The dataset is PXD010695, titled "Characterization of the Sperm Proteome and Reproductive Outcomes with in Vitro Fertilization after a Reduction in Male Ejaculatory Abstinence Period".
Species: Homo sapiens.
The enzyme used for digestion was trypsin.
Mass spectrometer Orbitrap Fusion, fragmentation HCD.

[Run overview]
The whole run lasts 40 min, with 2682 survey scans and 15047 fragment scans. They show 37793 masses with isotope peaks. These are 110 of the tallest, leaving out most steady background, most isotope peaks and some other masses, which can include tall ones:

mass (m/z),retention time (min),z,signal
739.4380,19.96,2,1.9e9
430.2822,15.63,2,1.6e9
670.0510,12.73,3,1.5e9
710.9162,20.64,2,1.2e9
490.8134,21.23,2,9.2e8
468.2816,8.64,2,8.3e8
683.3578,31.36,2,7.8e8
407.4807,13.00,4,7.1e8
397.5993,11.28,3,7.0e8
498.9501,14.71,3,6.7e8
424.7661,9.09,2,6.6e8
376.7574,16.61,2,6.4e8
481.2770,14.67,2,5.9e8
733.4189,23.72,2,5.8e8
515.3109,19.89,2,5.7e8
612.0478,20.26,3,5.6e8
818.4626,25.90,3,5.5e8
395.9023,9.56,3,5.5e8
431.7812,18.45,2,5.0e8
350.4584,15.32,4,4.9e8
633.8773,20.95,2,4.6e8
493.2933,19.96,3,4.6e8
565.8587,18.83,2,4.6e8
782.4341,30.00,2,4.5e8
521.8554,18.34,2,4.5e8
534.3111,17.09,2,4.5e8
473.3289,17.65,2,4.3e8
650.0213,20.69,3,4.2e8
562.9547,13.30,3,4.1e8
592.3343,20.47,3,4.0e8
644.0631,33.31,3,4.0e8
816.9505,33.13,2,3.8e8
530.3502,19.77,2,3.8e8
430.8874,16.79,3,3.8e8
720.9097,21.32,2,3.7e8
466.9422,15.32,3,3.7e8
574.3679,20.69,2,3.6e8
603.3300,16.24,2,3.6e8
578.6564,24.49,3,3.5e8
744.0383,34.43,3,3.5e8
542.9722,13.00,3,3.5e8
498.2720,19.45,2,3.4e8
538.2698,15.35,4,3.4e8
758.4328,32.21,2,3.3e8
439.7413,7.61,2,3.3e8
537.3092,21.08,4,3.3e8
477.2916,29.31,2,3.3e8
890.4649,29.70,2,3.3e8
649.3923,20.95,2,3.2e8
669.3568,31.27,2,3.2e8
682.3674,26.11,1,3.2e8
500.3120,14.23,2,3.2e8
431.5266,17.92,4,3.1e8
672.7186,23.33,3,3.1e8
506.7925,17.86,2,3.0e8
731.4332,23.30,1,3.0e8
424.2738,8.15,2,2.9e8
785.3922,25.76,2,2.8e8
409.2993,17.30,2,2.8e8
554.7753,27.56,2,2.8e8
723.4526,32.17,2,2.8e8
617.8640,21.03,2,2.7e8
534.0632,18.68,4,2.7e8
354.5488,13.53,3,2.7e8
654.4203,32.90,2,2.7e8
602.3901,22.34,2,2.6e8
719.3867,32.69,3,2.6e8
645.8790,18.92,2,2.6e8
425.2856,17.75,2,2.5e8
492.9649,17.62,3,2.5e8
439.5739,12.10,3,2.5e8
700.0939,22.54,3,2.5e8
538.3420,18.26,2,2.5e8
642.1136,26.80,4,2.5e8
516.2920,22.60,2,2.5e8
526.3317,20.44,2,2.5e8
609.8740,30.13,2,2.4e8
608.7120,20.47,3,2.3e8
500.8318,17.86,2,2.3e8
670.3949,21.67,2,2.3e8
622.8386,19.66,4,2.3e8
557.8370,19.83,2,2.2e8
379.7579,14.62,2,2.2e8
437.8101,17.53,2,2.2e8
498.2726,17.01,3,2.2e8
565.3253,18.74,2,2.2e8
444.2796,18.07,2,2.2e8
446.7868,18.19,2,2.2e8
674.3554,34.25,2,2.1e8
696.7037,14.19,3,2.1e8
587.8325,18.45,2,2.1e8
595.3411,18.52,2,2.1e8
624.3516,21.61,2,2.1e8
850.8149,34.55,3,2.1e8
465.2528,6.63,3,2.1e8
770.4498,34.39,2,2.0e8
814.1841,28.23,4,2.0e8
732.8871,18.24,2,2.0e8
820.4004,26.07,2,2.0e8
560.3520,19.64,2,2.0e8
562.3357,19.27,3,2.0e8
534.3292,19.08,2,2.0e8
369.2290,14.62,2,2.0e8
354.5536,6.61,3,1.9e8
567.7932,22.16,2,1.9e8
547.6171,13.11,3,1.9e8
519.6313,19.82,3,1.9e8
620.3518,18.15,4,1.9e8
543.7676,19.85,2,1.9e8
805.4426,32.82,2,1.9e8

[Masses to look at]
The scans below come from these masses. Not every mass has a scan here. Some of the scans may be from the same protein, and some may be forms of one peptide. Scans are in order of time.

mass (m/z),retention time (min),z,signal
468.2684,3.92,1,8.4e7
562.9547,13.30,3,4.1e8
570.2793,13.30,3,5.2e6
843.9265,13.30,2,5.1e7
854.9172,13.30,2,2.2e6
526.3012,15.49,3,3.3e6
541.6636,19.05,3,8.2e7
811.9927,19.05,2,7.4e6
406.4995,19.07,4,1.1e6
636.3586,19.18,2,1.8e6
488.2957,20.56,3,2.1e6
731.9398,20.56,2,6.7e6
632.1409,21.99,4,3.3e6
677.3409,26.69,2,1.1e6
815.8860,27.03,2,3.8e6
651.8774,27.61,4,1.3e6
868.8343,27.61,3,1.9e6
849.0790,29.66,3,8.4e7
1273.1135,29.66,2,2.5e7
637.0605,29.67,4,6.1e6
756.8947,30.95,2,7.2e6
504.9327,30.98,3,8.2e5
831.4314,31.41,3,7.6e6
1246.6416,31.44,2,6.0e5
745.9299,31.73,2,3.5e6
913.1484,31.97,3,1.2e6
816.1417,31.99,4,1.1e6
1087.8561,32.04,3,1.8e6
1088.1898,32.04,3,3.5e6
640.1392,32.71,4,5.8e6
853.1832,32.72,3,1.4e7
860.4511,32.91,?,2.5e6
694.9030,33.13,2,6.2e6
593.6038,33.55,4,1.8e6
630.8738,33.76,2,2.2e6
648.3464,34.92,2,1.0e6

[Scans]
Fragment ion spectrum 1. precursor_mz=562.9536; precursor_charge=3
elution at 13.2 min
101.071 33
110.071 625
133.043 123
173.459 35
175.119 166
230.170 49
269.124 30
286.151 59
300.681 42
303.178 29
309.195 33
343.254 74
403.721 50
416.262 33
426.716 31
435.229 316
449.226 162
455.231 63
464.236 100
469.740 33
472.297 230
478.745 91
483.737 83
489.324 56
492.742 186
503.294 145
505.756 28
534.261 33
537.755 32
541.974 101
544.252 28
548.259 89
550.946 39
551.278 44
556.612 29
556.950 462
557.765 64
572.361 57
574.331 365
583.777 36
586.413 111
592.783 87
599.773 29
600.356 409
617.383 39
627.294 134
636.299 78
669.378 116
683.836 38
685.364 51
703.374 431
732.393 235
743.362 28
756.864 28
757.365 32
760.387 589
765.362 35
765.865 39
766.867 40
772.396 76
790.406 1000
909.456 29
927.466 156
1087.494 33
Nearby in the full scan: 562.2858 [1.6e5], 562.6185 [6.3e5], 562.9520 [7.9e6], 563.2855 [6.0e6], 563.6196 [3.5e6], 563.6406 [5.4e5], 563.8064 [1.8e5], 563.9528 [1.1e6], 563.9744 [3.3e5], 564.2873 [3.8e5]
Labelled peaks: 101.071: immonium Q, 110.071: immonium H, 133.043: immonium C(cam), 175.119: y1, 230.170: intact tag, 286.151: y2-NH3, 303.178: y2, 343.254: b1, 416.262: y3, 449.226: b5^2+, 455.231: y8-H2O^2+, 464.236: y8^2+, 472.297: b2, 483.737: b6-H2O^2+, 492.742: b6^2+, 503.294: y4, 544.252: y9^2+, 548.259: b7-H2O^2+, 556.950: prec-H2O^3+, 572.361: a3, 574.331: y5, 583.777: b8-H2O^2+, 592.783: b8^2+, 599.773: y10-NH3^2+, 600.356: b3, 627.294: b9-H2O^2+, 636.299: b9^2+, 683.836: b10-H2O^2+, 685.364: y6-H2O, 703.374: y6, 732.393: a4, 743.362: b4-NH3, 756.864: b11^2+, 757.365: b11^2+ isotope, 760.387: b4, 772.396: y7-H2O, 790.406: y7, 909.456: y8-H2O, 927.466: y8, 1087.494: y9
Best hit: [TMT6plex]-LEQC[Carbamidomethyl]HSEASLQR (very strong, 99%)
Protein: Acrosin-binding protein (ACRBP, Q8NEB7)

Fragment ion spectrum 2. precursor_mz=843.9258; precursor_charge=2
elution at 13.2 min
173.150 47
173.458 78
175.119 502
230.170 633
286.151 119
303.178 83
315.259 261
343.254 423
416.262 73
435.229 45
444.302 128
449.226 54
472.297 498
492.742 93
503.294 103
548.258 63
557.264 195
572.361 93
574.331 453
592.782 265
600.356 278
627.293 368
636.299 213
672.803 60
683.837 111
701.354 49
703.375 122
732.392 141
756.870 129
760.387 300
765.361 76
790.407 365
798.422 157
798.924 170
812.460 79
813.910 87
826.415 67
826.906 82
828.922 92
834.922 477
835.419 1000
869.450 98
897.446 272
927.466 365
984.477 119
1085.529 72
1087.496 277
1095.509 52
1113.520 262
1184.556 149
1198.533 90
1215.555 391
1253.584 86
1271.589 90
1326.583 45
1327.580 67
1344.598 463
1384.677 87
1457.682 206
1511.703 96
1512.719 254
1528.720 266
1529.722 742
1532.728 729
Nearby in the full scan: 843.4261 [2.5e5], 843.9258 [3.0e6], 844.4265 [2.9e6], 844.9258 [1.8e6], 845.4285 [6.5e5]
The same neutral mass as scan 1, in a different charge state and at about the same time. The peaks in common include that scan's y2, y3, y4, y5, y6, y7, y8 and y9.
Labelled peaks: 175.119: y1, 230.170: intact tag, 286.151: y2-NH3, 303.178: y2, 315.259: a1, 343.254: b1, 416.262: y3, 444.302: a2, 472.297: b2, 492.742: b6^2+, 503.294: y4, 548.258: b7-H2O^2+, 557.264: b7^2+, 572.361: a3, 574.331: y5, 592.782: b8^2+, 600.356: b3, 627.293: b9-H2O^2+, 636.299: b9^2+, 672.803: y11^2+, 683.837: b10-H2O^2+, 703.375: y6, 732.392: a4, 756.870: b11^2+, 760.387: b4, 790.407: y7, 834.922: prec-H2O^2+, 835.419: prec-NH3^2+, 869.450: a5, 897.446: b5, 927.466: y8, 984.477: b6, 1085.529: a7, 1087.496: y9, 1095.509: b7-H2O, 1113.520: b7, 1184.556: b8, 1198.533: y10-NH3, 1215.555: y10, 1253.584: b9-H2O, 1271.589: b9, 1326.583: y11-H2O, 1327.580: y11-NH3, 1344.598: y11, 1384.677: b10, 1512.719: b11
Best hit: [TMT6plex]-LEQC[Carbamidomethyl]HSEASLQR (very strong, 99%)
Protein: Acrosin-binding protein (ACRBP, Q8NEB7)

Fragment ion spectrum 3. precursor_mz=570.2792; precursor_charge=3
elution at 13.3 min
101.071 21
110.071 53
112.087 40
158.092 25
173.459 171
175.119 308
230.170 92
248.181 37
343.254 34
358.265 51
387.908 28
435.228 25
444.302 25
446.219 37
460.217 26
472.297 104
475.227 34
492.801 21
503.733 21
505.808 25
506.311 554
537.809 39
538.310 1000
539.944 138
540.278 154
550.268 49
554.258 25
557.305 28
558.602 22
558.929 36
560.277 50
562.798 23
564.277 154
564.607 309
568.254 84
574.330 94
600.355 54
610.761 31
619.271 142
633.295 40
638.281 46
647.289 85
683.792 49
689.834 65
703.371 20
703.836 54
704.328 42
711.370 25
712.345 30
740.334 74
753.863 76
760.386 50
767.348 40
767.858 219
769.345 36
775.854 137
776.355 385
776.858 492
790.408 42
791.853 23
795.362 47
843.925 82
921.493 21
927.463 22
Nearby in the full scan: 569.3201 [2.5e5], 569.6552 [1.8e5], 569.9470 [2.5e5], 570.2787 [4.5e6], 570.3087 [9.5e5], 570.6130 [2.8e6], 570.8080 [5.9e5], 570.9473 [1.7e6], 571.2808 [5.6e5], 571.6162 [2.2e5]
Labelled peaks: no ion series assigned
Best hit: not identified

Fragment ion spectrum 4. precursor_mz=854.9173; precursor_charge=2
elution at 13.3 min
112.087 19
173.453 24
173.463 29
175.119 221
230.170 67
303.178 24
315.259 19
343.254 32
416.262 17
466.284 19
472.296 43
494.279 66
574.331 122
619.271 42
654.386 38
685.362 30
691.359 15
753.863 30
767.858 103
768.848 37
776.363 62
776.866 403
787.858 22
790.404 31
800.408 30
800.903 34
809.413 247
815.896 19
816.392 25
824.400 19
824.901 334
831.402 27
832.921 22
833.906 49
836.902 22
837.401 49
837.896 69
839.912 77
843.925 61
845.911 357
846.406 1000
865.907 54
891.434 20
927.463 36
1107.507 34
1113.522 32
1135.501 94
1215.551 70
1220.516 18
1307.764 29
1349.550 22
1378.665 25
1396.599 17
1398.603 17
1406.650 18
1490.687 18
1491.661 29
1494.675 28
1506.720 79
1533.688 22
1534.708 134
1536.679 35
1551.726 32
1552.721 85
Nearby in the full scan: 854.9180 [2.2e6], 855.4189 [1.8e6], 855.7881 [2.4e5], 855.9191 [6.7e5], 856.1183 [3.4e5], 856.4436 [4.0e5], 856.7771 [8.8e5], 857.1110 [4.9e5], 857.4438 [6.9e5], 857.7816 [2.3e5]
Against scan 1, this peptide measures about 21.98 Da heavier. Shared peaks include scan 1's b1, y1, y2, y3, y5, y7 and y8. Shifted by that mass, divided by the ion's charge: that scan's b2 to 494.279, b11^2+ to 767.858.
Labelled peaks: 112.087: immonium R-NH3, 175.119: y1, 230.170: intact tag, 303.178: y2, 315.259: a1, 343.254: b1, 416.262: y3, 466.284: a2, 494.279: b2, 574.331: y5, 685.362: y6-H2O, 767.858: b11^2+, 790.404: y7, 845.911: prec-H2O^2+, 846.406: prec-NH3^2+, 927.463: y8, 1107.507: a7, 1135.501: b7, 1215.551: y10, 1349.550: y11-NH3, 1378.665: a10, 1406.650: b10, 1506.720: a11, 1534.708: b11
Best hit: [TMT6plex]-LEQC[Carbamidomethyl]HSEASLQR and a sodium ion in place of a proton (+21.982 Da), position not fixed by the fragments (strong, 90%)
Protein: Acrosin-binding protein (ACRBP, Q8NEB7)

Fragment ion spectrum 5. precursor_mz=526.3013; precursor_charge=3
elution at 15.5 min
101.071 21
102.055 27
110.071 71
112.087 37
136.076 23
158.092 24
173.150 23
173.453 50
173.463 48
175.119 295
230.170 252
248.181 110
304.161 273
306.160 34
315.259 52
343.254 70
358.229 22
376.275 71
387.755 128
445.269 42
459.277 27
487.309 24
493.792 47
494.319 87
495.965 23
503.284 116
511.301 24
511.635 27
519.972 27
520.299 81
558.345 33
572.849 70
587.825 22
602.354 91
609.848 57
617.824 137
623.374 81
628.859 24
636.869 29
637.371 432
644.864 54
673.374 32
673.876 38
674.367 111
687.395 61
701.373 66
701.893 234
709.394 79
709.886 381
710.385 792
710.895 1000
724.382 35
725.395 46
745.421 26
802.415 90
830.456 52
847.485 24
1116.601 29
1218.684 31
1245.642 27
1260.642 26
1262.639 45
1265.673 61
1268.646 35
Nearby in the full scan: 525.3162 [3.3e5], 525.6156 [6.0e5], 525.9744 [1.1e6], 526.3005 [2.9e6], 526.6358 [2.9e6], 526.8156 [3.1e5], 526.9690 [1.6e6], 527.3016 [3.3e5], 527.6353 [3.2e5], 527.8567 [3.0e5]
Labelled peaks: 101.071: immonium Q, 102.055: immonium E, 112.087: immonium R-NH3, 158.092: y1-NH3, 175.119: y1, 230.170: intact tag, 304.161: y2, 315.259: a1, 343.254: b1, 503.284: b2, 520.299: prec-H2O^3+, 572.849: b6^2+, 602.354: b3, 617.824: y8^2+, 628.859: b7-NH3^2+, 637.371: b7^2+, 673.374: GK[TMT6plex]EE internal, 701.893: b8^2+, 830.456: y5-NH3, 847.485: y5
Best hit: [TMT6plex]-IC[Carbamidomethyl]VQGK[TMT6plex]EER (very strong, 99%)
Protein: Unconventional myosin-VI (MYO6, Q9UM54)

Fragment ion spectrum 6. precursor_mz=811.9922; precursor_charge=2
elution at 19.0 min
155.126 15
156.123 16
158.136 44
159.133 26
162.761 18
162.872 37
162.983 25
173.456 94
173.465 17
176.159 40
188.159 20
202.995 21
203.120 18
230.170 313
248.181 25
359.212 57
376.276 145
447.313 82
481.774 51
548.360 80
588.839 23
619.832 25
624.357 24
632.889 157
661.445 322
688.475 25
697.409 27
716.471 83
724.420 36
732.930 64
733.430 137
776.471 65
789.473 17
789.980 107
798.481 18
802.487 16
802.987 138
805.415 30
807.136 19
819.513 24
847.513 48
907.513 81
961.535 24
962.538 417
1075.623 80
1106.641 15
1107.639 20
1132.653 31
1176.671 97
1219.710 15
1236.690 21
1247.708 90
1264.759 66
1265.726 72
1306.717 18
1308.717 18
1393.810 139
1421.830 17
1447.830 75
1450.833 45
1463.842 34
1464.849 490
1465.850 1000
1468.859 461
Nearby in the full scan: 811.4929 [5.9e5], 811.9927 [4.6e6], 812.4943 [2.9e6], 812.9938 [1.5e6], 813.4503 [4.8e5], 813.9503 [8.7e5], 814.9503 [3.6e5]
Labelled peaks: 230.170: intact tag, 359.212: b1, 376.276: y1, 447.313: y2, 481.774: b4^2+, 548.360: y3, 588.839: b6^2+, 624.357: b7^2+, 632.889: y7^2+, 661.445: y4, 688.475: a2, 716.471: b2, 776.471: y5, 802.987: prec-H2O^2+, 819.513: a3, 847.513: b3, 907.513: y6, 962.538: b4, 1075.623: b5, 1176.671: b6, 1219.710: a7, 1247.708: b7
Best hit: [TMT6plex]-EK[TMT6plex]MDLTAK[TMT6plex] (very strong, 99%)
Protein: Malate dehydrogenase, cytoplasmic (MDH1, P40925)

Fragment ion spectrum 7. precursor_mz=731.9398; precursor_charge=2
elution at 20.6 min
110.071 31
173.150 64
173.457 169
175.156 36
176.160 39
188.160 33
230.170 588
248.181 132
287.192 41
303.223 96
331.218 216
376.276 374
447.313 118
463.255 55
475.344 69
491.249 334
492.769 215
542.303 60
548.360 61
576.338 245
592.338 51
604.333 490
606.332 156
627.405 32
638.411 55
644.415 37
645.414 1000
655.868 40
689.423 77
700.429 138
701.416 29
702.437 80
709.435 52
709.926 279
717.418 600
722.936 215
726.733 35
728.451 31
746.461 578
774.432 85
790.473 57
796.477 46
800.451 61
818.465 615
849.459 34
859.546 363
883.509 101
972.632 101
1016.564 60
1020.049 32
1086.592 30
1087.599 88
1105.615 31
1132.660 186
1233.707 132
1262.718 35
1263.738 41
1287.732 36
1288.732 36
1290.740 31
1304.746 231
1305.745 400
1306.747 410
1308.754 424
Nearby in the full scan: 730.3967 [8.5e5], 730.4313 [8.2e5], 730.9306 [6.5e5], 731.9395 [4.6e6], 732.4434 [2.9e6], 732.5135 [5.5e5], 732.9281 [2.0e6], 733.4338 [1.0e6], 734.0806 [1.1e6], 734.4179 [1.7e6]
Labelled peaks: 230.170: intact tag, 303.223: a1, 331.218: b1, 376.276: y1, 447.313: y2, 463.255: a2, 491.249: b2, 548.360: y3, 576.338: a3, 604.333: b3, 627.405: y4-H2O, 645.414: y4, 689.423: a4, 717.418: b4, 722.936: prec-H2O^2+, 728.451: y5-H2O, 746.461: y5, 790.473: a5, 800.451: b5-H2O, 818.465: b5, 859.546: y6, 972.632: y7, 1016.564: b7, 1087.599: b8, 1132.660: y8
Best hit: [TMT6plex]-TC[Carbamidomethyl]IITPTAK[TMT6plex] (very strong, 99%)
Protein: Acrosin-binding protein (ACRBP, Q8NEB7)

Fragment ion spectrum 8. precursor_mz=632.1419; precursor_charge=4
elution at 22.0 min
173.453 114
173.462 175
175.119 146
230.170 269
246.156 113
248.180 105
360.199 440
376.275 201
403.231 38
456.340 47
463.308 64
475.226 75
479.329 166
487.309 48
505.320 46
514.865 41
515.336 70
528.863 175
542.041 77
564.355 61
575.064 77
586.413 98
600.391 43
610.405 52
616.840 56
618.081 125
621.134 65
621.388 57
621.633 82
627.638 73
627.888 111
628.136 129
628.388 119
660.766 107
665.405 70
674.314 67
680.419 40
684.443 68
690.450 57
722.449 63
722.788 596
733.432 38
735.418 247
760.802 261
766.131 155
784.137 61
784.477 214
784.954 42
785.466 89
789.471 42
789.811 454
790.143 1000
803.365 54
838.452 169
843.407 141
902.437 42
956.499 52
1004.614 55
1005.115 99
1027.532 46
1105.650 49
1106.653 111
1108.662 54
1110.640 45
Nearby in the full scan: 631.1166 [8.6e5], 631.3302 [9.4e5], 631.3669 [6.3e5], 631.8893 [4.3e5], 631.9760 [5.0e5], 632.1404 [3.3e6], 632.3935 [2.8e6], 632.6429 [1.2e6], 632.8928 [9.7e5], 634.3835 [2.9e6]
Labelled peaks: 175.119: y1, 230.170: intact tag, 246.156: y2, 360.199: y3, 475.226: y4, 479.329: b5^2+, 487.309: b3, 528.863: b6^2+, 542.041: b9^3+, 575.064: b10^3+, 600.391: b4, 618.081: b11^3+, 627.638: prec-H2O^4+, 627.888: prec-NH3^4+, 628.136: prec-NH3^4+ isotope, 628.388: prec-NH3^4+ 2nd isotope, 660.766: b12^3+, 680.419: y14^3+, 684.443: b13^3+, 722.788: b14^3+, 735.418: y11^2+, 760.802: b15^3+, 784.477: b16^3+, 784.954: y12^2+, 803.365: y7, 902.437: y8
Best hit: [TMT6plex]-GTVIK[TMT6plex]VPLK[TMT6plex]VEQAN[Deamidated]NAR (very strong, 98%)
Protein: Unconventional myosin-VI (MYO6, Q9UM54)

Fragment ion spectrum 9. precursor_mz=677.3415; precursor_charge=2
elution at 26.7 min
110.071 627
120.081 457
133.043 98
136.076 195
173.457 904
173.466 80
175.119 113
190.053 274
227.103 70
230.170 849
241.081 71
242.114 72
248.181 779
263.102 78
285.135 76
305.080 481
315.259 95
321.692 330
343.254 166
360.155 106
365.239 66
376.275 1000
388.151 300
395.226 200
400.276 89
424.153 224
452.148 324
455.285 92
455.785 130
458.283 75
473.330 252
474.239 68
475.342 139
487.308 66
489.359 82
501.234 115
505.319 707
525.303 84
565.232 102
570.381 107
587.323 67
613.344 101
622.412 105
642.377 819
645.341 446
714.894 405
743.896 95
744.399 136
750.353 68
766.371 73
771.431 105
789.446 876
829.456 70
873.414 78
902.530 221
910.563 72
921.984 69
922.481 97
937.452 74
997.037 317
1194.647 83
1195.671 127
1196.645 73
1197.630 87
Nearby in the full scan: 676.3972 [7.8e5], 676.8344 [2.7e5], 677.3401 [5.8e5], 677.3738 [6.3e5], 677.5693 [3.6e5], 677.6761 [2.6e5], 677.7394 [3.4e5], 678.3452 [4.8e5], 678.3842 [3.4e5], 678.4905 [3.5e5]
Labelled peaks: 110.071: immonium H, 120.081: immonium F, 190.053: b1, 230.170: intact tag, 241.081: b2-CH4SO, 263.102: DF internal, 285.135: FH internal, 305.080: b2, 376.275: y1, 388.151: b3-CH4SO, 395.226: y4^2+, 424.153: a3, 452.148: b3, 487.308: y2-H2O, 501.234: b4-CH4SO, 505.319: y2, 525.303: y6^2+, 565.232: b4, 642.377: y3, 645.341: prec-CH4SO^2+, 771.431: y4-H2O, 789.446: y4, 902.530: y5
Best hit: [Acetyl]-M[Oxidation]DFIFHEK[TMT6plex] (very strong, 99%)
Protein: Ataxin-3-like protein (ATXN3L, Q9H3M9)

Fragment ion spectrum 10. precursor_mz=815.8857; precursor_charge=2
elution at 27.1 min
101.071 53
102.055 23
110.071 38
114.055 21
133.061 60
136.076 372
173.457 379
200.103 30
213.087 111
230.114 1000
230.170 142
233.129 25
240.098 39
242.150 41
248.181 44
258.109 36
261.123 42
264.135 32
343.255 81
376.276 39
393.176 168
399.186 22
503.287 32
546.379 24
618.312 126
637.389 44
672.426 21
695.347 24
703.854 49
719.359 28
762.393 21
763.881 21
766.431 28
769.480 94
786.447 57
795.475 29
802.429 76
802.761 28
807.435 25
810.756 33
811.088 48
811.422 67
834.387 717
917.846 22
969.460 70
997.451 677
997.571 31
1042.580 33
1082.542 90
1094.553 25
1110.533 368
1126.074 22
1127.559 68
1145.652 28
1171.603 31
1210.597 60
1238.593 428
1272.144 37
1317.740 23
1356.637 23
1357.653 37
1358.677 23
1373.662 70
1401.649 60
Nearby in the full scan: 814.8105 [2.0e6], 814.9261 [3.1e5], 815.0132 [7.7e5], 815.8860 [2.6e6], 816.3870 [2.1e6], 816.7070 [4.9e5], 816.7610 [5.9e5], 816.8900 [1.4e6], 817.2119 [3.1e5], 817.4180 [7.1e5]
Labelled peaks: 101.071: immonium Q, 133.061: y1, 136.076: immonium Y, 213.087: y2-NH3, 230.114: y2, 230.170: intact tag, 233.129: YP-CO internal, 242.150: IQ internal, 261.123: YP internal, 343.255: b1, 393.176: y3, 503.287: b2, 618.312: b3, 719.359: b4, 834.387: b5, 969.460: a6, 997.451: b6, 1082.542: a7, 1110.533: b7, 1210.597: a8, 1238.593: b8, 1373.662: a9, 1401.649: b9
Best hit: [TMT6plex]-IC[Carbamidomethyl]DTDYIQYPN (very strong, 99%)
Protein: Acrosin-binding protein (ACRBP, Q8NEB7)

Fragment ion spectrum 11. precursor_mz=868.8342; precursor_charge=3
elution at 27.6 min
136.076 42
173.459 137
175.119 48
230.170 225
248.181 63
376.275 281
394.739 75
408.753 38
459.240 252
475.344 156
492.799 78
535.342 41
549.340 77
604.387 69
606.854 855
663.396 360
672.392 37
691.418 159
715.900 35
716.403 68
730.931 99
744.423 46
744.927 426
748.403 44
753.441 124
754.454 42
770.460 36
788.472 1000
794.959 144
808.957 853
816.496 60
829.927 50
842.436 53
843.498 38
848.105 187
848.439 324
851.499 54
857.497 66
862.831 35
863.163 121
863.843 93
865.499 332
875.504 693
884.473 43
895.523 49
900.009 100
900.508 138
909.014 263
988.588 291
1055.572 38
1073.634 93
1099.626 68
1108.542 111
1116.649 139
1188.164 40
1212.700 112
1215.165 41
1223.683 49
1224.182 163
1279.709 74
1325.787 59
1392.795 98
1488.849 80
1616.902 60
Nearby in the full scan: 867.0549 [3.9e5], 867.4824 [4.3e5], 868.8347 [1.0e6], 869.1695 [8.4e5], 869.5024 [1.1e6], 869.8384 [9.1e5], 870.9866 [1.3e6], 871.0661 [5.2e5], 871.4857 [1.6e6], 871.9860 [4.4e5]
Labelled peaks: 136.076: immonium Y, 230.170: intact tag, 376.275: y1, 394.739: y5^2+, 408.753: b4^2+, 459.240: b3, 475.344: y2, 492.799: b6^2+, 549.340: b7^2+, 604.387: y3, 606.854: b8^2+, 663.396: b9^2+, 691.418: y4, 744.927: b10^2+, 770.460: y5-H2O, 788.472: y5, 808.957: b11^2+, 816.496: b4, 857.497: y6-H2O, 862.831: prec-H2O^3+, 863.163: prec-NH3^3+, 865.499: b12^2+, 875.504: y6, 900.009: b13-H2O^2+, 900.508: b13-NH3^2+, 909.014: b13^2+, 988.588: y7, 1073.634: y15^2+, 1099.626: y8-NH3, 1116.649: y8, 1212.700: b8, 1279.709: y9, 1325.787: b9, 1392.795: y10, 1488.849: b10, 1616.902: b11
Best hit: [TMT6plex]-GGDK[TMT6plex]PALDLYQLSPSEVK[TMT6plex] (very strong, 99%)
Protein: Phosphorylase b kinase regulatory subunit beta (PHKB, Q93100)

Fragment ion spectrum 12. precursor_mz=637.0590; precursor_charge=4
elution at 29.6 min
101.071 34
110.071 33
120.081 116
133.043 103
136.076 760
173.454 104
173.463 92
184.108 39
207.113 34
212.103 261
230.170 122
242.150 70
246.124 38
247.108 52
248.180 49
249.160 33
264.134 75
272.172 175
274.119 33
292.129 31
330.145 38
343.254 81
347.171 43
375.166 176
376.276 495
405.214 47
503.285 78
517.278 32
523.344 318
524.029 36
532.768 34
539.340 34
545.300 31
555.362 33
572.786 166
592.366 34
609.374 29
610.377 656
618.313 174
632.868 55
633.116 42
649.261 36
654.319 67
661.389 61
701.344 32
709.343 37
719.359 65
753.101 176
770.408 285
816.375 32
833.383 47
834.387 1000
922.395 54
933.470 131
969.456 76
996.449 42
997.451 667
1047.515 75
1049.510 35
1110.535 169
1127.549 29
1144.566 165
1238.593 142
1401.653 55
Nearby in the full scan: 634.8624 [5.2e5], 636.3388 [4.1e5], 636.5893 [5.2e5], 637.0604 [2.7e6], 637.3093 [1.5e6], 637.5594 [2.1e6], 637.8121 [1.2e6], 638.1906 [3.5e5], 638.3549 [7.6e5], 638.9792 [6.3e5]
Relative to scan 10, this peptide measures about 914.45 Da heavier. The peaks in common include that scan's b2, b3, b4, b5, b6, b7, b8 and b9. Moved by the same mass: that scan's y1 to 1047.515 (y6 here), y2 to 1144.566 (y7 here).
Labelled peaks: 101.071: immonium Q, 120.081: immonium F, 133.043: immonium C(cam), 136.076: immonium Y, 184.108: PN-CO internal, 212.103: PN internal, 230.170: intact tag, 242.150: IQ internal, 264.134: QY-CO internal, 292.129: QY internal, 343.254: b1, 375.166: YPN internal, 376.276: y1, 405.214: YIQ internal, 503.285: b2, 523.344: y2, 572.786: y7^2+, 592.366: y3-H2O, 610.377: y3, 618.313: b3, 654.319: y8^2+, 701.344: b4-H2O, 709.343: y9-H2O^2+, 719.359: b4, 770.408: y4, 816.375: b5-H2O, 834.387: b5, 933.470: y5, 969.456: a6, 997.451: b6, 1047.515: y6, 1110.535: b7, 1127.549: y7-NH3, 1144.566: y7, 1238.593: b8, 1401.653: b9
Best hit: [TMT6plex]-IC[Carbamidomethyl]DTDYIQYPNYC[Carbamidomethyl]SFK[TMT6plex] (very strong, 99%)
Protein: Acrosin-binding protein (ACRBP, Q8NEB7)

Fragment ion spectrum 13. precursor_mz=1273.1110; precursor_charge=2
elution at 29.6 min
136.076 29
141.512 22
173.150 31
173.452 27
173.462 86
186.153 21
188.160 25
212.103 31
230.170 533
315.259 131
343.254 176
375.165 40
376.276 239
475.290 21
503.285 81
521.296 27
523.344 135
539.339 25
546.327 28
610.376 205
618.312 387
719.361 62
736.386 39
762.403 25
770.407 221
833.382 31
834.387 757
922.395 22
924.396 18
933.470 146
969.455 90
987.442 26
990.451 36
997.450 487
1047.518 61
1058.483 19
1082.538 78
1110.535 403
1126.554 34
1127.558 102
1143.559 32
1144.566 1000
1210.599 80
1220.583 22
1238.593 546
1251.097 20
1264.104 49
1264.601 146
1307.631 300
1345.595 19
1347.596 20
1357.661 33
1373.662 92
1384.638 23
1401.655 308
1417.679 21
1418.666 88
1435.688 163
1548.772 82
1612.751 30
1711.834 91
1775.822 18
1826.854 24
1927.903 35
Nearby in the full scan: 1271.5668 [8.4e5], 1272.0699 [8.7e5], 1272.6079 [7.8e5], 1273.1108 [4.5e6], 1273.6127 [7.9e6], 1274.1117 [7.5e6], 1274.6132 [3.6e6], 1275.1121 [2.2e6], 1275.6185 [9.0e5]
Same neutral mass as scan 12, at another charge and at about the same time. Recurring here: that scan's b9, y1, y2, y3, y4, y5, y6 and y7.
Labelled peaks: 136.076: immonium Y, 212.103: PN internal, 230.170: intact tag, 315.259: a1, 343.254: b1, 375.165: YPN internal, 376.276: y1, 475.290: a2, 503.285: b2, 523.344: y2, 610.376: y3, 618.312: b3, 719.361: b4, 770.407: y4, 834.387: b5, 933.470: y5, 969.455: a6, 997.450: b6, 1047.518: y6, 1082.538: a7, 1110.535: b7, 1126.554: y7-H2O, 1144.566: y7, 1210.599: a8, 1220.583: b8-H2O, 1238.593: b8, 1264.104: prec-H2O^2+, 1264.601: prec-NH3^2+, 1307.631: y8, 1373.662: a9, 1384.638: b9-NH3, 1401.655: b9, 1417.679: y9-H2O, 1418.666: y9-NH3, 1435.688: y9, 1548.772: y10, 1612.751: b11, 1711.834: y11, 1775.822: b12, 1826.854: y12, 1927.903: y13
Best hit: [TMT6plex]-IC[Carbamidomethyl]DTDYIQYPNYC[Carbamidomethyl]SFK[TMT6plex] (very strong, 99%)
Protein: Acrosin-binding protein (ACRBP, Q8NEB7)

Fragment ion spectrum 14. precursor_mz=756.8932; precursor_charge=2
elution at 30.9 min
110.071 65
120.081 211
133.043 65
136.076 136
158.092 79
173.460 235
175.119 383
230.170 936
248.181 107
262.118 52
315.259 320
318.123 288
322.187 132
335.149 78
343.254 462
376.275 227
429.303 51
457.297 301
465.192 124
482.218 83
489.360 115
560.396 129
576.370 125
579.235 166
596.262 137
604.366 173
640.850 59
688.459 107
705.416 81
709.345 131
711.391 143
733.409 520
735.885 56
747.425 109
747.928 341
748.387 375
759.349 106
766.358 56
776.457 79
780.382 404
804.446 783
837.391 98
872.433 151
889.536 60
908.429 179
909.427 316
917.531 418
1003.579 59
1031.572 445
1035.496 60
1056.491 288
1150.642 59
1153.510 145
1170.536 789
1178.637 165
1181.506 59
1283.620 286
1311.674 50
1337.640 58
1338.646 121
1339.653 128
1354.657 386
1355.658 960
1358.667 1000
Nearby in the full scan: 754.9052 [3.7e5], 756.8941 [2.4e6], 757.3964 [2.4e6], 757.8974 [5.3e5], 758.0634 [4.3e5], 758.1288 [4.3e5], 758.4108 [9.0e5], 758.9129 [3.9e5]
Labelled peaks: 120.081: immonium F, 133.043: immonium C(cam), 158.092: y1-NH3, 175.119: y1, 230.170: intact tag, 262.118: NF internal, 315.259: a1, 318.123: y2-NH3, 335.149: y2, 343.254: b1, 429.303: a2, 457.297: b2, 465.192: y3-NH3, 482.218: y3, 576.370: a3, 579.235: y4-NH3, 596.262: y4, 604.366: b3, 705.416: a4, 709.345: y5, 733.409: b4, 748.387: prec-NH3^2+, 780.382: y6, 804.446: b5, 889.536: a6, 909.427: y7, 917.531: b6, 1003.579: a7, 1031.572: b7, 1056.491: y8, 1150.642: a8, 1153.510: y9-NH3, 1170.536: y9, 1178.637: b8
Best hit: [TMT6plex]-LNFEAINFC[Carbamidomethyl]R (very strong, 99%)
Protein: Long-chain-fatty-acid--CoA ligase ACSBG2 (ACSBG2, Q5FVE4)

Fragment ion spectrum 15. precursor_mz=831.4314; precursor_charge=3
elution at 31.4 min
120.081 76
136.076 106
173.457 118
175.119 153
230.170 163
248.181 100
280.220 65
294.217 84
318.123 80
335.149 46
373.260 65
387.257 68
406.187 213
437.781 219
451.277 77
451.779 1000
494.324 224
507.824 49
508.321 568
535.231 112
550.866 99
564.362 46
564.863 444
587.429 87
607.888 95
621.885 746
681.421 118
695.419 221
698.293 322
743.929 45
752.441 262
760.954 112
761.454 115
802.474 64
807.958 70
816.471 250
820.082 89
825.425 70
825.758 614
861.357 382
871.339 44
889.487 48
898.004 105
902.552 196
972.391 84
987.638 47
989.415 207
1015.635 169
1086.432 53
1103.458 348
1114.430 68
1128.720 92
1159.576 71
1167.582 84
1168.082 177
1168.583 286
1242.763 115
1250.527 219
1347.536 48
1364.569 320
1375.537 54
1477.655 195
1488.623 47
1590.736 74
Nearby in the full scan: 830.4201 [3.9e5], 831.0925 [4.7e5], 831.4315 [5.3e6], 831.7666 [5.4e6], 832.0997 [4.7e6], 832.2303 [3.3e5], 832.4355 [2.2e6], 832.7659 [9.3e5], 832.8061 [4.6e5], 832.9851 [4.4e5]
Labelled peaks: 120.081: immonium F, 136.076: immonium Y, 175.119: y1, 230.170: intact tag, 294.217: b1^2+, 318.123: y2-NH3, 335.149: y2, 387.257: b2^2+, 406.187: y3, 451.779: b3^2+, 508.321: b4^2+, 535.231: y4, 564.863: b5^2+, 587.429: b1, 621.885: b6^2+, 695.419: b7^2+, 698.293: y5, 743.929: b8-NH3^2+, 752.441: b8^2+, 807.958: b9-NH3^2+, 816.471: b9^2+, 825.425: prec-H2O^3+, 825.758: prec-NH3^3+, 861.357: y6, 889.487: b10-NH3^2+, 898.004: b10^2+, 902.552: b3, 972.391: y7-NH3, 987.638: a4, 989.415: y7, 1015.635: b4, 1086.432: y8-NH3, 1103.458: y8, 1128.720: b5, 1242.763: b6, 1250.527: y9, 1347.536: y10-NH3, 1364.569: y10, 1477.655: y11, 1590.736: y12
Best hit: [TMT6plex]-K[TMT6plex]WEILNFNQYYEAC[Carbamidomethyl]R (very strong, 99%)
Protein: Long-chain-fatty-acid--CoA ligase ACSBG2 (ACSBG2, Q5FVE4)

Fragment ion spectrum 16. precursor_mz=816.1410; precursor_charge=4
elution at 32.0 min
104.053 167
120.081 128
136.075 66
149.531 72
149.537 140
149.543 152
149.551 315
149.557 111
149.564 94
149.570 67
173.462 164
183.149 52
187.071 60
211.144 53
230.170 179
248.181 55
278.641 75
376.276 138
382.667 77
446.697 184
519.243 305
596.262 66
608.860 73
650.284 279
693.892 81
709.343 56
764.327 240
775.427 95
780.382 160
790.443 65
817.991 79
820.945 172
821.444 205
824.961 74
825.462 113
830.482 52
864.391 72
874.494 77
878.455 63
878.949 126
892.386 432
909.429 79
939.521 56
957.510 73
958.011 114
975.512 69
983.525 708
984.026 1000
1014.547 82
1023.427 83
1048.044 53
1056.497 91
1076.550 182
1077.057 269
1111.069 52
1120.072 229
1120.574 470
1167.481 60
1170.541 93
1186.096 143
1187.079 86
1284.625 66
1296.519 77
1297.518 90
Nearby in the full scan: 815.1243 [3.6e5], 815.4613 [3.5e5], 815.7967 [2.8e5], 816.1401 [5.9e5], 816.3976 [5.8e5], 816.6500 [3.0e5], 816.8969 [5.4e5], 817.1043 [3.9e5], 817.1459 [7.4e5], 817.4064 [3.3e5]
Relative to scan 14, this peptide measures about 1748.76 Da heavier. Shared peaks include scan 14's y4, y5, y6, y7, y8 and y9.
Labelled peaks: 104.053: immonium M, 120.081: immonium F, 183.149: PL-CO internal, 187.071: GE internal, 211.144: PL internal, 230.170: intact tag, 446.697: y7-NH3^2+, 519.243: b2, 596.262: y4, 650.284: b3, 709.343: y5, 764.327: b4, 780.382: y6, 820.945: y11^2+, 821.444: y11^2+ isotope, 864.391: a5, 878.455: y12^2+, 878.949: y12^2+ isotope, 892.386: b5, 909.429: y7, 983.525: y14^2+, 984.026: y14^2+ isotope, 1023.427: b6, 1048.044: y15^2+, 1056.497: y8, 1076.550: y16^2+, 1077.057: y16^2+ isotope, 1111.069: y17-H2O^2+, 1120.072: y17^2+, 1120.574: y17^2+ isotope, 1167.481: b8, 1170.541: y9, 1296.519: b9, 1297.518: b9 isotope
Best hit: [TMT6plex]-C[Carbamidomethyl]EMNQMSGEPLDK[TMT6plex]LNFEAINFC[Carbamidomethyl]R (strong, 90%)
Protein: Long-chain-fatty-acid--CoA ligase ACSBG2 (ACSBG2, Q5FVE4)

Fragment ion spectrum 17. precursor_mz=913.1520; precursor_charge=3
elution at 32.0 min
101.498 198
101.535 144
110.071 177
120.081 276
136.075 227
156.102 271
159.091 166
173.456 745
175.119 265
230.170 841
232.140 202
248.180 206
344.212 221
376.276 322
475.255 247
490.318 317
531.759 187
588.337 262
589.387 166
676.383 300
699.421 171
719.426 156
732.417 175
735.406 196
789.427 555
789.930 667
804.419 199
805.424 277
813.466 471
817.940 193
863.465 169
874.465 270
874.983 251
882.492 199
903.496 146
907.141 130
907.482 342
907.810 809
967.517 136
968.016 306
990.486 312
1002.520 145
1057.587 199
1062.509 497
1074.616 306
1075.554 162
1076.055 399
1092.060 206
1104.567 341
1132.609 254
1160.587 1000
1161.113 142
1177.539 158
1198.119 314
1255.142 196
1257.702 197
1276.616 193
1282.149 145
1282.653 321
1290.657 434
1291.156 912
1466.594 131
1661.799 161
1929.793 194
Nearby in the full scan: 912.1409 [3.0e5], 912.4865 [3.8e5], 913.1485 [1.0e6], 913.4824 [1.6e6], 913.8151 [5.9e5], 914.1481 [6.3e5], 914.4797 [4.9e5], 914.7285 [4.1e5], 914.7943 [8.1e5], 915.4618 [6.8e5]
Labelled peaks: 120.081: immonium F, 159.091: immonium W, 175.119: y1, 230.170: intact tag, 232.140: y2, 344.212: b1, 475.255: b2, 588.337: b3, 735.406: b4, 789.427: b9^2+, 789.930: b9^2+ isotope, 804.419: y6, 817.940: b10^2+, 863.465: b5, 907.141: prec-H2O^3+, 907.482: prec-NH3^3+, 907.810: prec-NH3^3+ isotope, 967.517: b13^2+, 968.016: b13^2+ isotope, 990.486: y8, 1075.554: y16^2+, 1076.055: y16^2+ isotope, 1160.587: y10, 1282.149: b18^2+, 1282.653: b18^2+ isotope
Best hit: [TMT6plex]-NMLFQQNK[TMT6plex]DGIGEIC[Carbamidomethyl]LWGR (very strong, 99%)
Protein: Long-chain-fatty-acid--CoA ligase ACSBG2 (ACSBG2, Q5FVE4)

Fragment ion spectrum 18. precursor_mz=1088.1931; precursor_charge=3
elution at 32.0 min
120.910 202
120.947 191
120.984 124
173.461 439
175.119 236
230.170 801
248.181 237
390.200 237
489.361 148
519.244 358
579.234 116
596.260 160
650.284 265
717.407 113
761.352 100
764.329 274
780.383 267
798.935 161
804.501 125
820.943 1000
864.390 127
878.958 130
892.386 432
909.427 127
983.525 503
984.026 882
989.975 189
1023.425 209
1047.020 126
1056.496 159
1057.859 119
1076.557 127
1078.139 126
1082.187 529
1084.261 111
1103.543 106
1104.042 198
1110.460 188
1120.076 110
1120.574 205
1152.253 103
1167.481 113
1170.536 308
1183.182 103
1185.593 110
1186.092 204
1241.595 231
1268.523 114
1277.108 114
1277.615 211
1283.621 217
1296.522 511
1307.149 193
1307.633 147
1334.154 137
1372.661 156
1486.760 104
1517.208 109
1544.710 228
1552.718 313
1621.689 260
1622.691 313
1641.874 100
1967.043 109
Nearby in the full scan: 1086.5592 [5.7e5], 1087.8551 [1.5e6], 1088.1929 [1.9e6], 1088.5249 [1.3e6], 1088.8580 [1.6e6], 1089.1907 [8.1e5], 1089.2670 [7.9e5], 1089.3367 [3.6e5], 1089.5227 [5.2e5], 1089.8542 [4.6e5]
Labelled peaks: 175.119: y1, 230.170: intact tag, 390.200: b1, 519.244: b2, 579.234: y4-NH3, 596.260: y4, 650.284: b3, 764.329: b4, 780.383: y6, 820.943: y11^2+, 864.390: a5, 892.386: b5, 909.427: y7, 983.525: y14^2+, 984.026: y14^2+ isotope, 989.975: b13^2+, 1023.425: b6, 1056.496: y8, 1076.557: y16^2+, 1082.187: prec-NH3^3+, 1103.543: b15^2+, 1104.042: b15^2+ isotope, 1110.460: b7, 1120.076: y17^2+, 1120.574: y17^2+ isotope, 1167.481: b8, 1170.536: y9, 1185.593: y18^2+, 1186.092: y18^2+ isotope, 1241.595: b17^2+, 1268.523: a9, 1277.108: b18^2+, 1277.615: b18^2+ isotope, 1283.621: y10, 1296.522: b9, 1621.689: b12, 1622.691: b12 isotope
Best hit: [TMT6plex]-C[Carbamidomethyl]EMNQMSGEPLDK[TMT6plex]LNFEAINFC[Carbamidomethyl]R picked at isotope +1 (strong, 90%)
Protein: Long-chain-fatty-acid--CoA ligase ACSBG2 (ACSBG2, Q5FVE4)

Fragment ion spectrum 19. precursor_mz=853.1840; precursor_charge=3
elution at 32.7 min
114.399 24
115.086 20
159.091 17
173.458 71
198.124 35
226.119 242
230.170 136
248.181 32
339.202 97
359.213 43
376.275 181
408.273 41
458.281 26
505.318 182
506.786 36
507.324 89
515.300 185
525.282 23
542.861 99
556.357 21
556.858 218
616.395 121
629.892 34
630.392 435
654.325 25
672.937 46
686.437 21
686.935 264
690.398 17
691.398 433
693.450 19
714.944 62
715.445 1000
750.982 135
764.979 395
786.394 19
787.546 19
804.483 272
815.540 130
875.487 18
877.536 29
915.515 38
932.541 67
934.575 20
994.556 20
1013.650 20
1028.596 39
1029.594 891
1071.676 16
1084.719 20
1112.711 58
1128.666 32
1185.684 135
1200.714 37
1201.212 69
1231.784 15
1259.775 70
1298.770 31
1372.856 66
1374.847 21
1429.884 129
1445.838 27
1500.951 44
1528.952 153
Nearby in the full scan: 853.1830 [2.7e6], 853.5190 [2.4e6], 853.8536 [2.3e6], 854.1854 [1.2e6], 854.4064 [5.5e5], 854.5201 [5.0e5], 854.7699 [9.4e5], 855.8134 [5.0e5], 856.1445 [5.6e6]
Labelled peaks: 159.091: immonium W, 198.124: PQ-CO internal, 226.119: PQ internal, 230.170: intact tag, 339.202: PQI internal, 359.213: b1, 376.275: y1, 408.273: b3^2+, 458.281: b2, 505.318: y2, 506.786: y6-NH3^2+, 507.324: b5^2+, 515.300: y6^2+, 525.282: PQIW internal, 556.858: b6^2+, 630.392: b7^2+, 654.325: PQIWE internal, 686.935: b8^2+, 691.398: y3, 715.445: b9^2+, 764.979: b10^2+, 787.546: a3, 804.483: y4, 815.540: b3, 877.536: b12^2+, 915.515: y5-NH3, 932.541: y5, 1029.594: y6, 1084.719: a6, 1112.711: b6, 1128.666: y7, 1185.684: y8, 1231.784: a7, 1259.775: b7, 1298.770: y9, 1372.856: b8, 1429.884: b9, 1445.838: y10, 1500.951: a10, 1528.952: b10
Best hit: [TMT6plex]-EVK[TMT6plex]PTVFIGVPQIWEK[TMT6plex] (very strong, 99%)
Protein: Long-chain-fatty-acid--CoA ligase ACSBG2 (ACSBG2, Q5FVE4)

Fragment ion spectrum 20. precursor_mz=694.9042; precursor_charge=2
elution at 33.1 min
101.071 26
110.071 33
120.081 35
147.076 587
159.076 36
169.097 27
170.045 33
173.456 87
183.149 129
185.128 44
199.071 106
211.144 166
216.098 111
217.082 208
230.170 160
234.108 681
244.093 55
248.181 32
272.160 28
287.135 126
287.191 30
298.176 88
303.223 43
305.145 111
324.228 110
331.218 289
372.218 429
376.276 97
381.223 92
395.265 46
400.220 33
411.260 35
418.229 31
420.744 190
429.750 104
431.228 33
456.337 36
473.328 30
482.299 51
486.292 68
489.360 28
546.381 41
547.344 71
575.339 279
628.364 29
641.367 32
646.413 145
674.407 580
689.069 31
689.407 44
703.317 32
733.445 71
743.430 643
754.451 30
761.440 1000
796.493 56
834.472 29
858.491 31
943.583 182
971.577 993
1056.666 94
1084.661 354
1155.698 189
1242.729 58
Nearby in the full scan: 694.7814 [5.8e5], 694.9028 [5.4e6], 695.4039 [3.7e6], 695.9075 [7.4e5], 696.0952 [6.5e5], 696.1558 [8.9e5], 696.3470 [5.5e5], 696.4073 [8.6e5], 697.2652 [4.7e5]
Labelled peaks: 101.071: immonium Q, 120.081: immonium F, 147.076: y1, 159.076: AS internal, 183.149: PL-CO internal, 185.128: LA internal, 211.144: PL internal, 216.098: y2-H2O, 217.082: y2-NH3, 230.170: intact tag, 234.108: y2, 272.160: LAS internal, 287.135: y3-H2O, 298.176: SPL internal, 303.223: a1, 305.145: y3, 324.228: PLL internal, 331.218: b1, 395.265: PLLA internal, 400.220: y4-H2O, 411.260: SPLL internal, 418.229: y4, 431.228: PFVS internal, 482.299: PLLAS internal, 547.344: a3, 575.339: b3, 628.364: y6, 641.367: PFVSPL internal, 646.413: a4, 674.407: b4, 733.445: a5, 743.430: b5-H2O, 761.440: b5, 858.491: b6, 943.583: a7, 971.577: b7, 1056.666: a8, 1084.661: b8, 1155.698: b9, 1242.729: b10
Best hit: [TMT6plex]-TPFVSPLLASQ (very strong, 99%)
Protein: Acrosin-binding protein (ACRBP, Q8NEB7)

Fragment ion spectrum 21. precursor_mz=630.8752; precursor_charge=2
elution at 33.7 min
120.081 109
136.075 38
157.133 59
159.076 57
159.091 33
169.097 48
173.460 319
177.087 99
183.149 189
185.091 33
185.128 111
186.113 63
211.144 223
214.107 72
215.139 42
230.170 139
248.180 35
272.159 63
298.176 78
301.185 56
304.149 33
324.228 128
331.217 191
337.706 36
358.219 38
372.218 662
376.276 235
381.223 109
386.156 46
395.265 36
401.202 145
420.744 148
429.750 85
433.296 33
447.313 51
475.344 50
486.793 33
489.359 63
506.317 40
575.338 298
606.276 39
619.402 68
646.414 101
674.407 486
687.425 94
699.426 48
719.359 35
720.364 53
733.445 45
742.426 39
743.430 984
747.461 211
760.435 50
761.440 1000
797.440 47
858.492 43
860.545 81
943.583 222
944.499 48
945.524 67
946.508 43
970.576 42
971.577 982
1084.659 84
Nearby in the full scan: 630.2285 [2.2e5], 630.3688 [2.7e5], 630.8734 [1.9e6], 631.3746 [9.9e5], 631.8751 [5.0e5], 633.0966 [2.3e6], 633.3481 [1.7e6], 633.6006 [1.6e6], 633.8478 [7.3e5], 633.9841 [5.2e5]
Against scan 20, this peptide measures about 128.06 Da lighter. Recurring here: that scan's b1, b3, b4, b5, b6, b7 and b8. Moved by the same mass: scan 20's y3 to 177.087 (y2 here).
Labelled peaks: 120.081: immonium F, 157.133: LA-CO internal, 159.076: y2-H2O, 177.087: y2, 183.149: PL-CO internal, 185.091: SP internal, 185.128: LA internal, 211.144: PL internal, 230.170: intact tag, 272.159: y3-H2O, 298.176: SPL internal, 324.228: PLL internal, 331.217: b1, 395.265: PLLA internal, 575.338: b3, 646.414: a4, 674.407: b4, 733.445: a5, 743.430: b5-H2O, 761.440: b5, 858.492: b6, 943.583: a7, 971.577: b7, 1084.659: b8
Best hit: [TMT6plex]-TPFVSPLLAS (very strong, 99%)
Protein: Acrosin-binding protein (ACRBP, Q8NEB7)

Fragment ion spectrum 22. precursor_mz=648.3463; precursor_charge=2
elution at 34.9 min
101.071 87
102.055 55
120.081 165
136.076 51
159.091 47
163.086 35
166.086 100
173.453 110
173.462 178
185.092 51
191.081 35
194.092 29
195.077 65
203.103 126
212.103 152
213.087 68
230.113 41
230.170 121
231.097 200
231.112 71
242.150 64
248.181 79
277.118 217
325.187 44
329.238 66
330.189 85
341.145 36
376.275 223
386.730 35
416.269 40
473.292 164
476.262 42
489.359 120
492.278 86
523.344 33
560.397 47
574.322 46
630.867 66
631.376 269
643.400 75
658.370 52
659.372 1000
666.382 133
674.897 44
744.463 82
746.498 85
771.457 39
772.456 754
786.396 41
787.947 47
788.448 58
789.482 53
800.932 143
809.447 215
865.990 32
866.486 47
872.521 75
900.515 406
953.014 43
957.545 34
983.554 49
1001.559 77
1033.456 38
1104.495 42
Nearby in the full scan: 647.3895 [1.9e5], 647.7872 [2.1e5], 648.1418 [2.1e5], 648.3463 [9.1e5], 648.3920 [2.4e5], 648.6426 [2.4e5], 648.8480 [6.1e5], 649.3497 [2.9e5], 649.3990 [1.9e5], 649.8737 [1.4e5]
Labelled peaks: 101.071: immonium Q, 102.055: immonium E, 120.081: immonium F, 159.091: immonium W, 166.086: y1, 203.103: TE-CO internal, 212.103: QT-H2O internal, 213.087: TE-H2O internal, 230.113: QT internal, 230.170: intact tag, 231.097: TE internal, 242.150: LQ internal, 277.118: y2-H2O, 329.238: b1, 416.269: b2, 473.292: b3, 631.376: a4, 659.372: b4, 744.463: a5, 772.456: b5, 872.521: a6, 900.515: b6, 983.554: b7-H2O, 1001.559: b7
Best hit: [TMT6plex]-VSGWLQTEF (very strong, 99%)
Protein: Acrosin-binding protein (ACRBP, Q8NEB7)

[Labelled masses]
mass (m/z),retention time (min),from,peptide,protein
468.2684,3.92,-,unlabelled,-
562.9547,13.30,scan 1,[TMT6plex]-LEQC[Carbamidomethyl]HSEASLQR,ACRBP
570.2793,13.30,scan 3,unlabelled,-
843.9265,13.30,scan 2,[TMT6plex]-LEQC[Carbamidomethyl]HSEASLQR,ACRBP
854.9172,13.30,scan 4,[TMT6plex]-LEQC[Carbamidomethyl]HSEASLQR with a sodium ion in place of a proton (+21.982 Da); the site is not settled,ACRBP
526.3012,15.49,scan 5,[TMT6plex]-IC[Carbamidomethyl]VQGK[TMT6plex]EER,MYO6
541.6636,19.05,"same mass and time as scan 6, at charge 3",[TMT6plex]-EK[TMT6plex]MDLTAK[TMT6plex],MDH1
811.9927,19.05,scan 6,[TMT6plex]-EK[TMT6plex]MDLTAK[TMT6plex],MDH1
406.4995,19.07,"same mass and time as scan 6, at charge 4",[TMT6plex]-EK[TMT6plex]MDLTAK[TMT6plex],MDH1
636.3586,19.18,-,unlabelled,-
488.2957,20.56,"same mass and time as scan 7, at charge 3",[TMT6plex]-TC[Carbamidomethyl]IITPTAK[TMT6plex],ACRBP
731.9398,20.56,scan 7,[TMT6plex]-TC[Carbamidomethyl]IITPTAK[TMT6plex],ACRBP
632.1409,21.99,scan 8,[TMT6plex]-GTVIK[TMT6plex]VPLK[TMT6plex]VEQAN[Deamidated]NAR,MYO6
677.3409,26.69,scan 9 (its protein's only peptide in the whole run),[Acetyl]-M[Oxidation]DFIFHEK[TMT6plex],ATXN3L (rests on one peptide)
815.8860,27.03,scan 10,[TMT6plex]-IC[Carbamidomethyl]DTDYIQYPN,ACRBP
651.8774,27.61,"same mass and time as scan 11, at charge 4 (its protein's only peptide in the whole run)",[TMT6plex]-GGDK[TMT6plex]PALDLYQLSPSEVK[TMT6plex],PHKB (rests on one peptide)
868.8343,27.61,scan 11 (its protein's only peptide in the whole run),[TMT6plex]-GGDK[TMT6plex]PALDLYQLSPSEVK[TMT6plex],PHKB (rests on one peptide)
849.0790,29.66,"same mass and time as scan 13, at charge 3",[TMT6plex]-IC[Carbamidomethyl]DTDYIQYPNYC[Carbamidomethyl]SFK[TMT6plex],ACRBP
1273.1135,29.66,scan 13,[TMT6plex]-IC[Carbamidomethyl]DTDYIQYPNYC[Carbamidomethyl]SFK[TMT6plex],ACRBP
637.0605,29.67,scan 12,[TMT6plex]-IC[Carbamidomethyl]DTDYIQYPNYC[Carbamidomethyl]SFK[TMT6plex],ACRBP
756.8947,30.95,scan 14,[TMT6plex]-LNFEAINFC[Carbamidomethyl]R,ACSBG2
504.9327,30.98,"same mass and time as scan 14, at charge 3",[TMT6plex]-LNFEAINFC[Carbamidomethyl]R,ACSBG2
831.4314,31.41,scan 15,[TMT6plex]-K[TMT6plex]WEILNFNQYYEAC[Carbamidomethyl]R,ACSBG2
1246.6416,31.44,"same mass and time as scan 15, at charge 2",[TMT6plex]-K[TMT6plex]WEILNFNQYYEAC[Carbamidomethyl]R,ACSBG2
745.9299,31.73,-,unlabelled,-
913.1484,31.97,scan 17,[TMT6plex]-NMLFQQNK[TMT6plex]DGIGEIC[Carbamidomethyl]LWGR,ACSBG2
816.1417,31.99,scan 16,[TMT6plex]-C[Carbamidomethyl]EMNQMSGEPLDK[TMT6plex]LNFEAINFC[Carbamidomethyl]R,ACSBG2
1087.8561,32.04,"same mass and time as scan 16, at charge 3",[TMT6plex]-C[Carbamidomethyl]EMNQMSGEPLDK[TMT6plex]LNFEAINFC[Carbamidomethyl]R,ACSBG2
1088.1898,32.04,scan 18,[TMT6plex]-C[Carbamidomethyl]EMNQMSGEPLDK[TMT6plex]LNFEAINFC[Carbamidomethyl]R picked at isotope +1,ACSBG2
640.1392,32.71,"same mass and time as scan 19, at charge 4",[TMT6plex]-EVK[TMT6plex]PTVFIGVPQIWEK[TMT6plex],ACSBG2
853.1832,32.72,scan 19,[TMT6plex]-EVK[TMT6plex]PTVFIGVPQIWEK[TMT6plex],ACSBG2
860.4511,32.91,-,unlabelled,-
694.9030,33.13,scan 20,[TMT6plex]-TPFVSPLLASQ,ACRBP
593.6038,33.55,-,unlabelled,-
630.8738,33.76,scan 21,[TMT6plex]-TPFVSPLLAS,ACRBP
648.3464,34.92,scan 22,[TMT6plex]-VSGWLQTEF,ACRBP

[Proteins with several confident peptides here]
- Scans 1, 2, 4, 7, 10, 12, 13, 20, 21 and 22: 7 peptides of Acrosin-binding protein (ACRBP, Q8NEB7). These scans cover residues 336-344, 382-393, 402-412, 456-464 and 476-491 of its 543 residues.
- Scans 5 and 8: 2 peptides of Unconventional myosin-VI (MYO6, Q9UM54). These scans cover residues 235-243 and 404-420 of its 1294 residues.
- Scans 14, 15, 16, 17, 18 and 19: 5 peptides of Long-chain-fatty-acid--CoA ligase ACSBG2 (ACSBG2, Q5FVE4). These scans cover residues 77-91, 311-326, 451-469 and 561-583 of its 666 residues.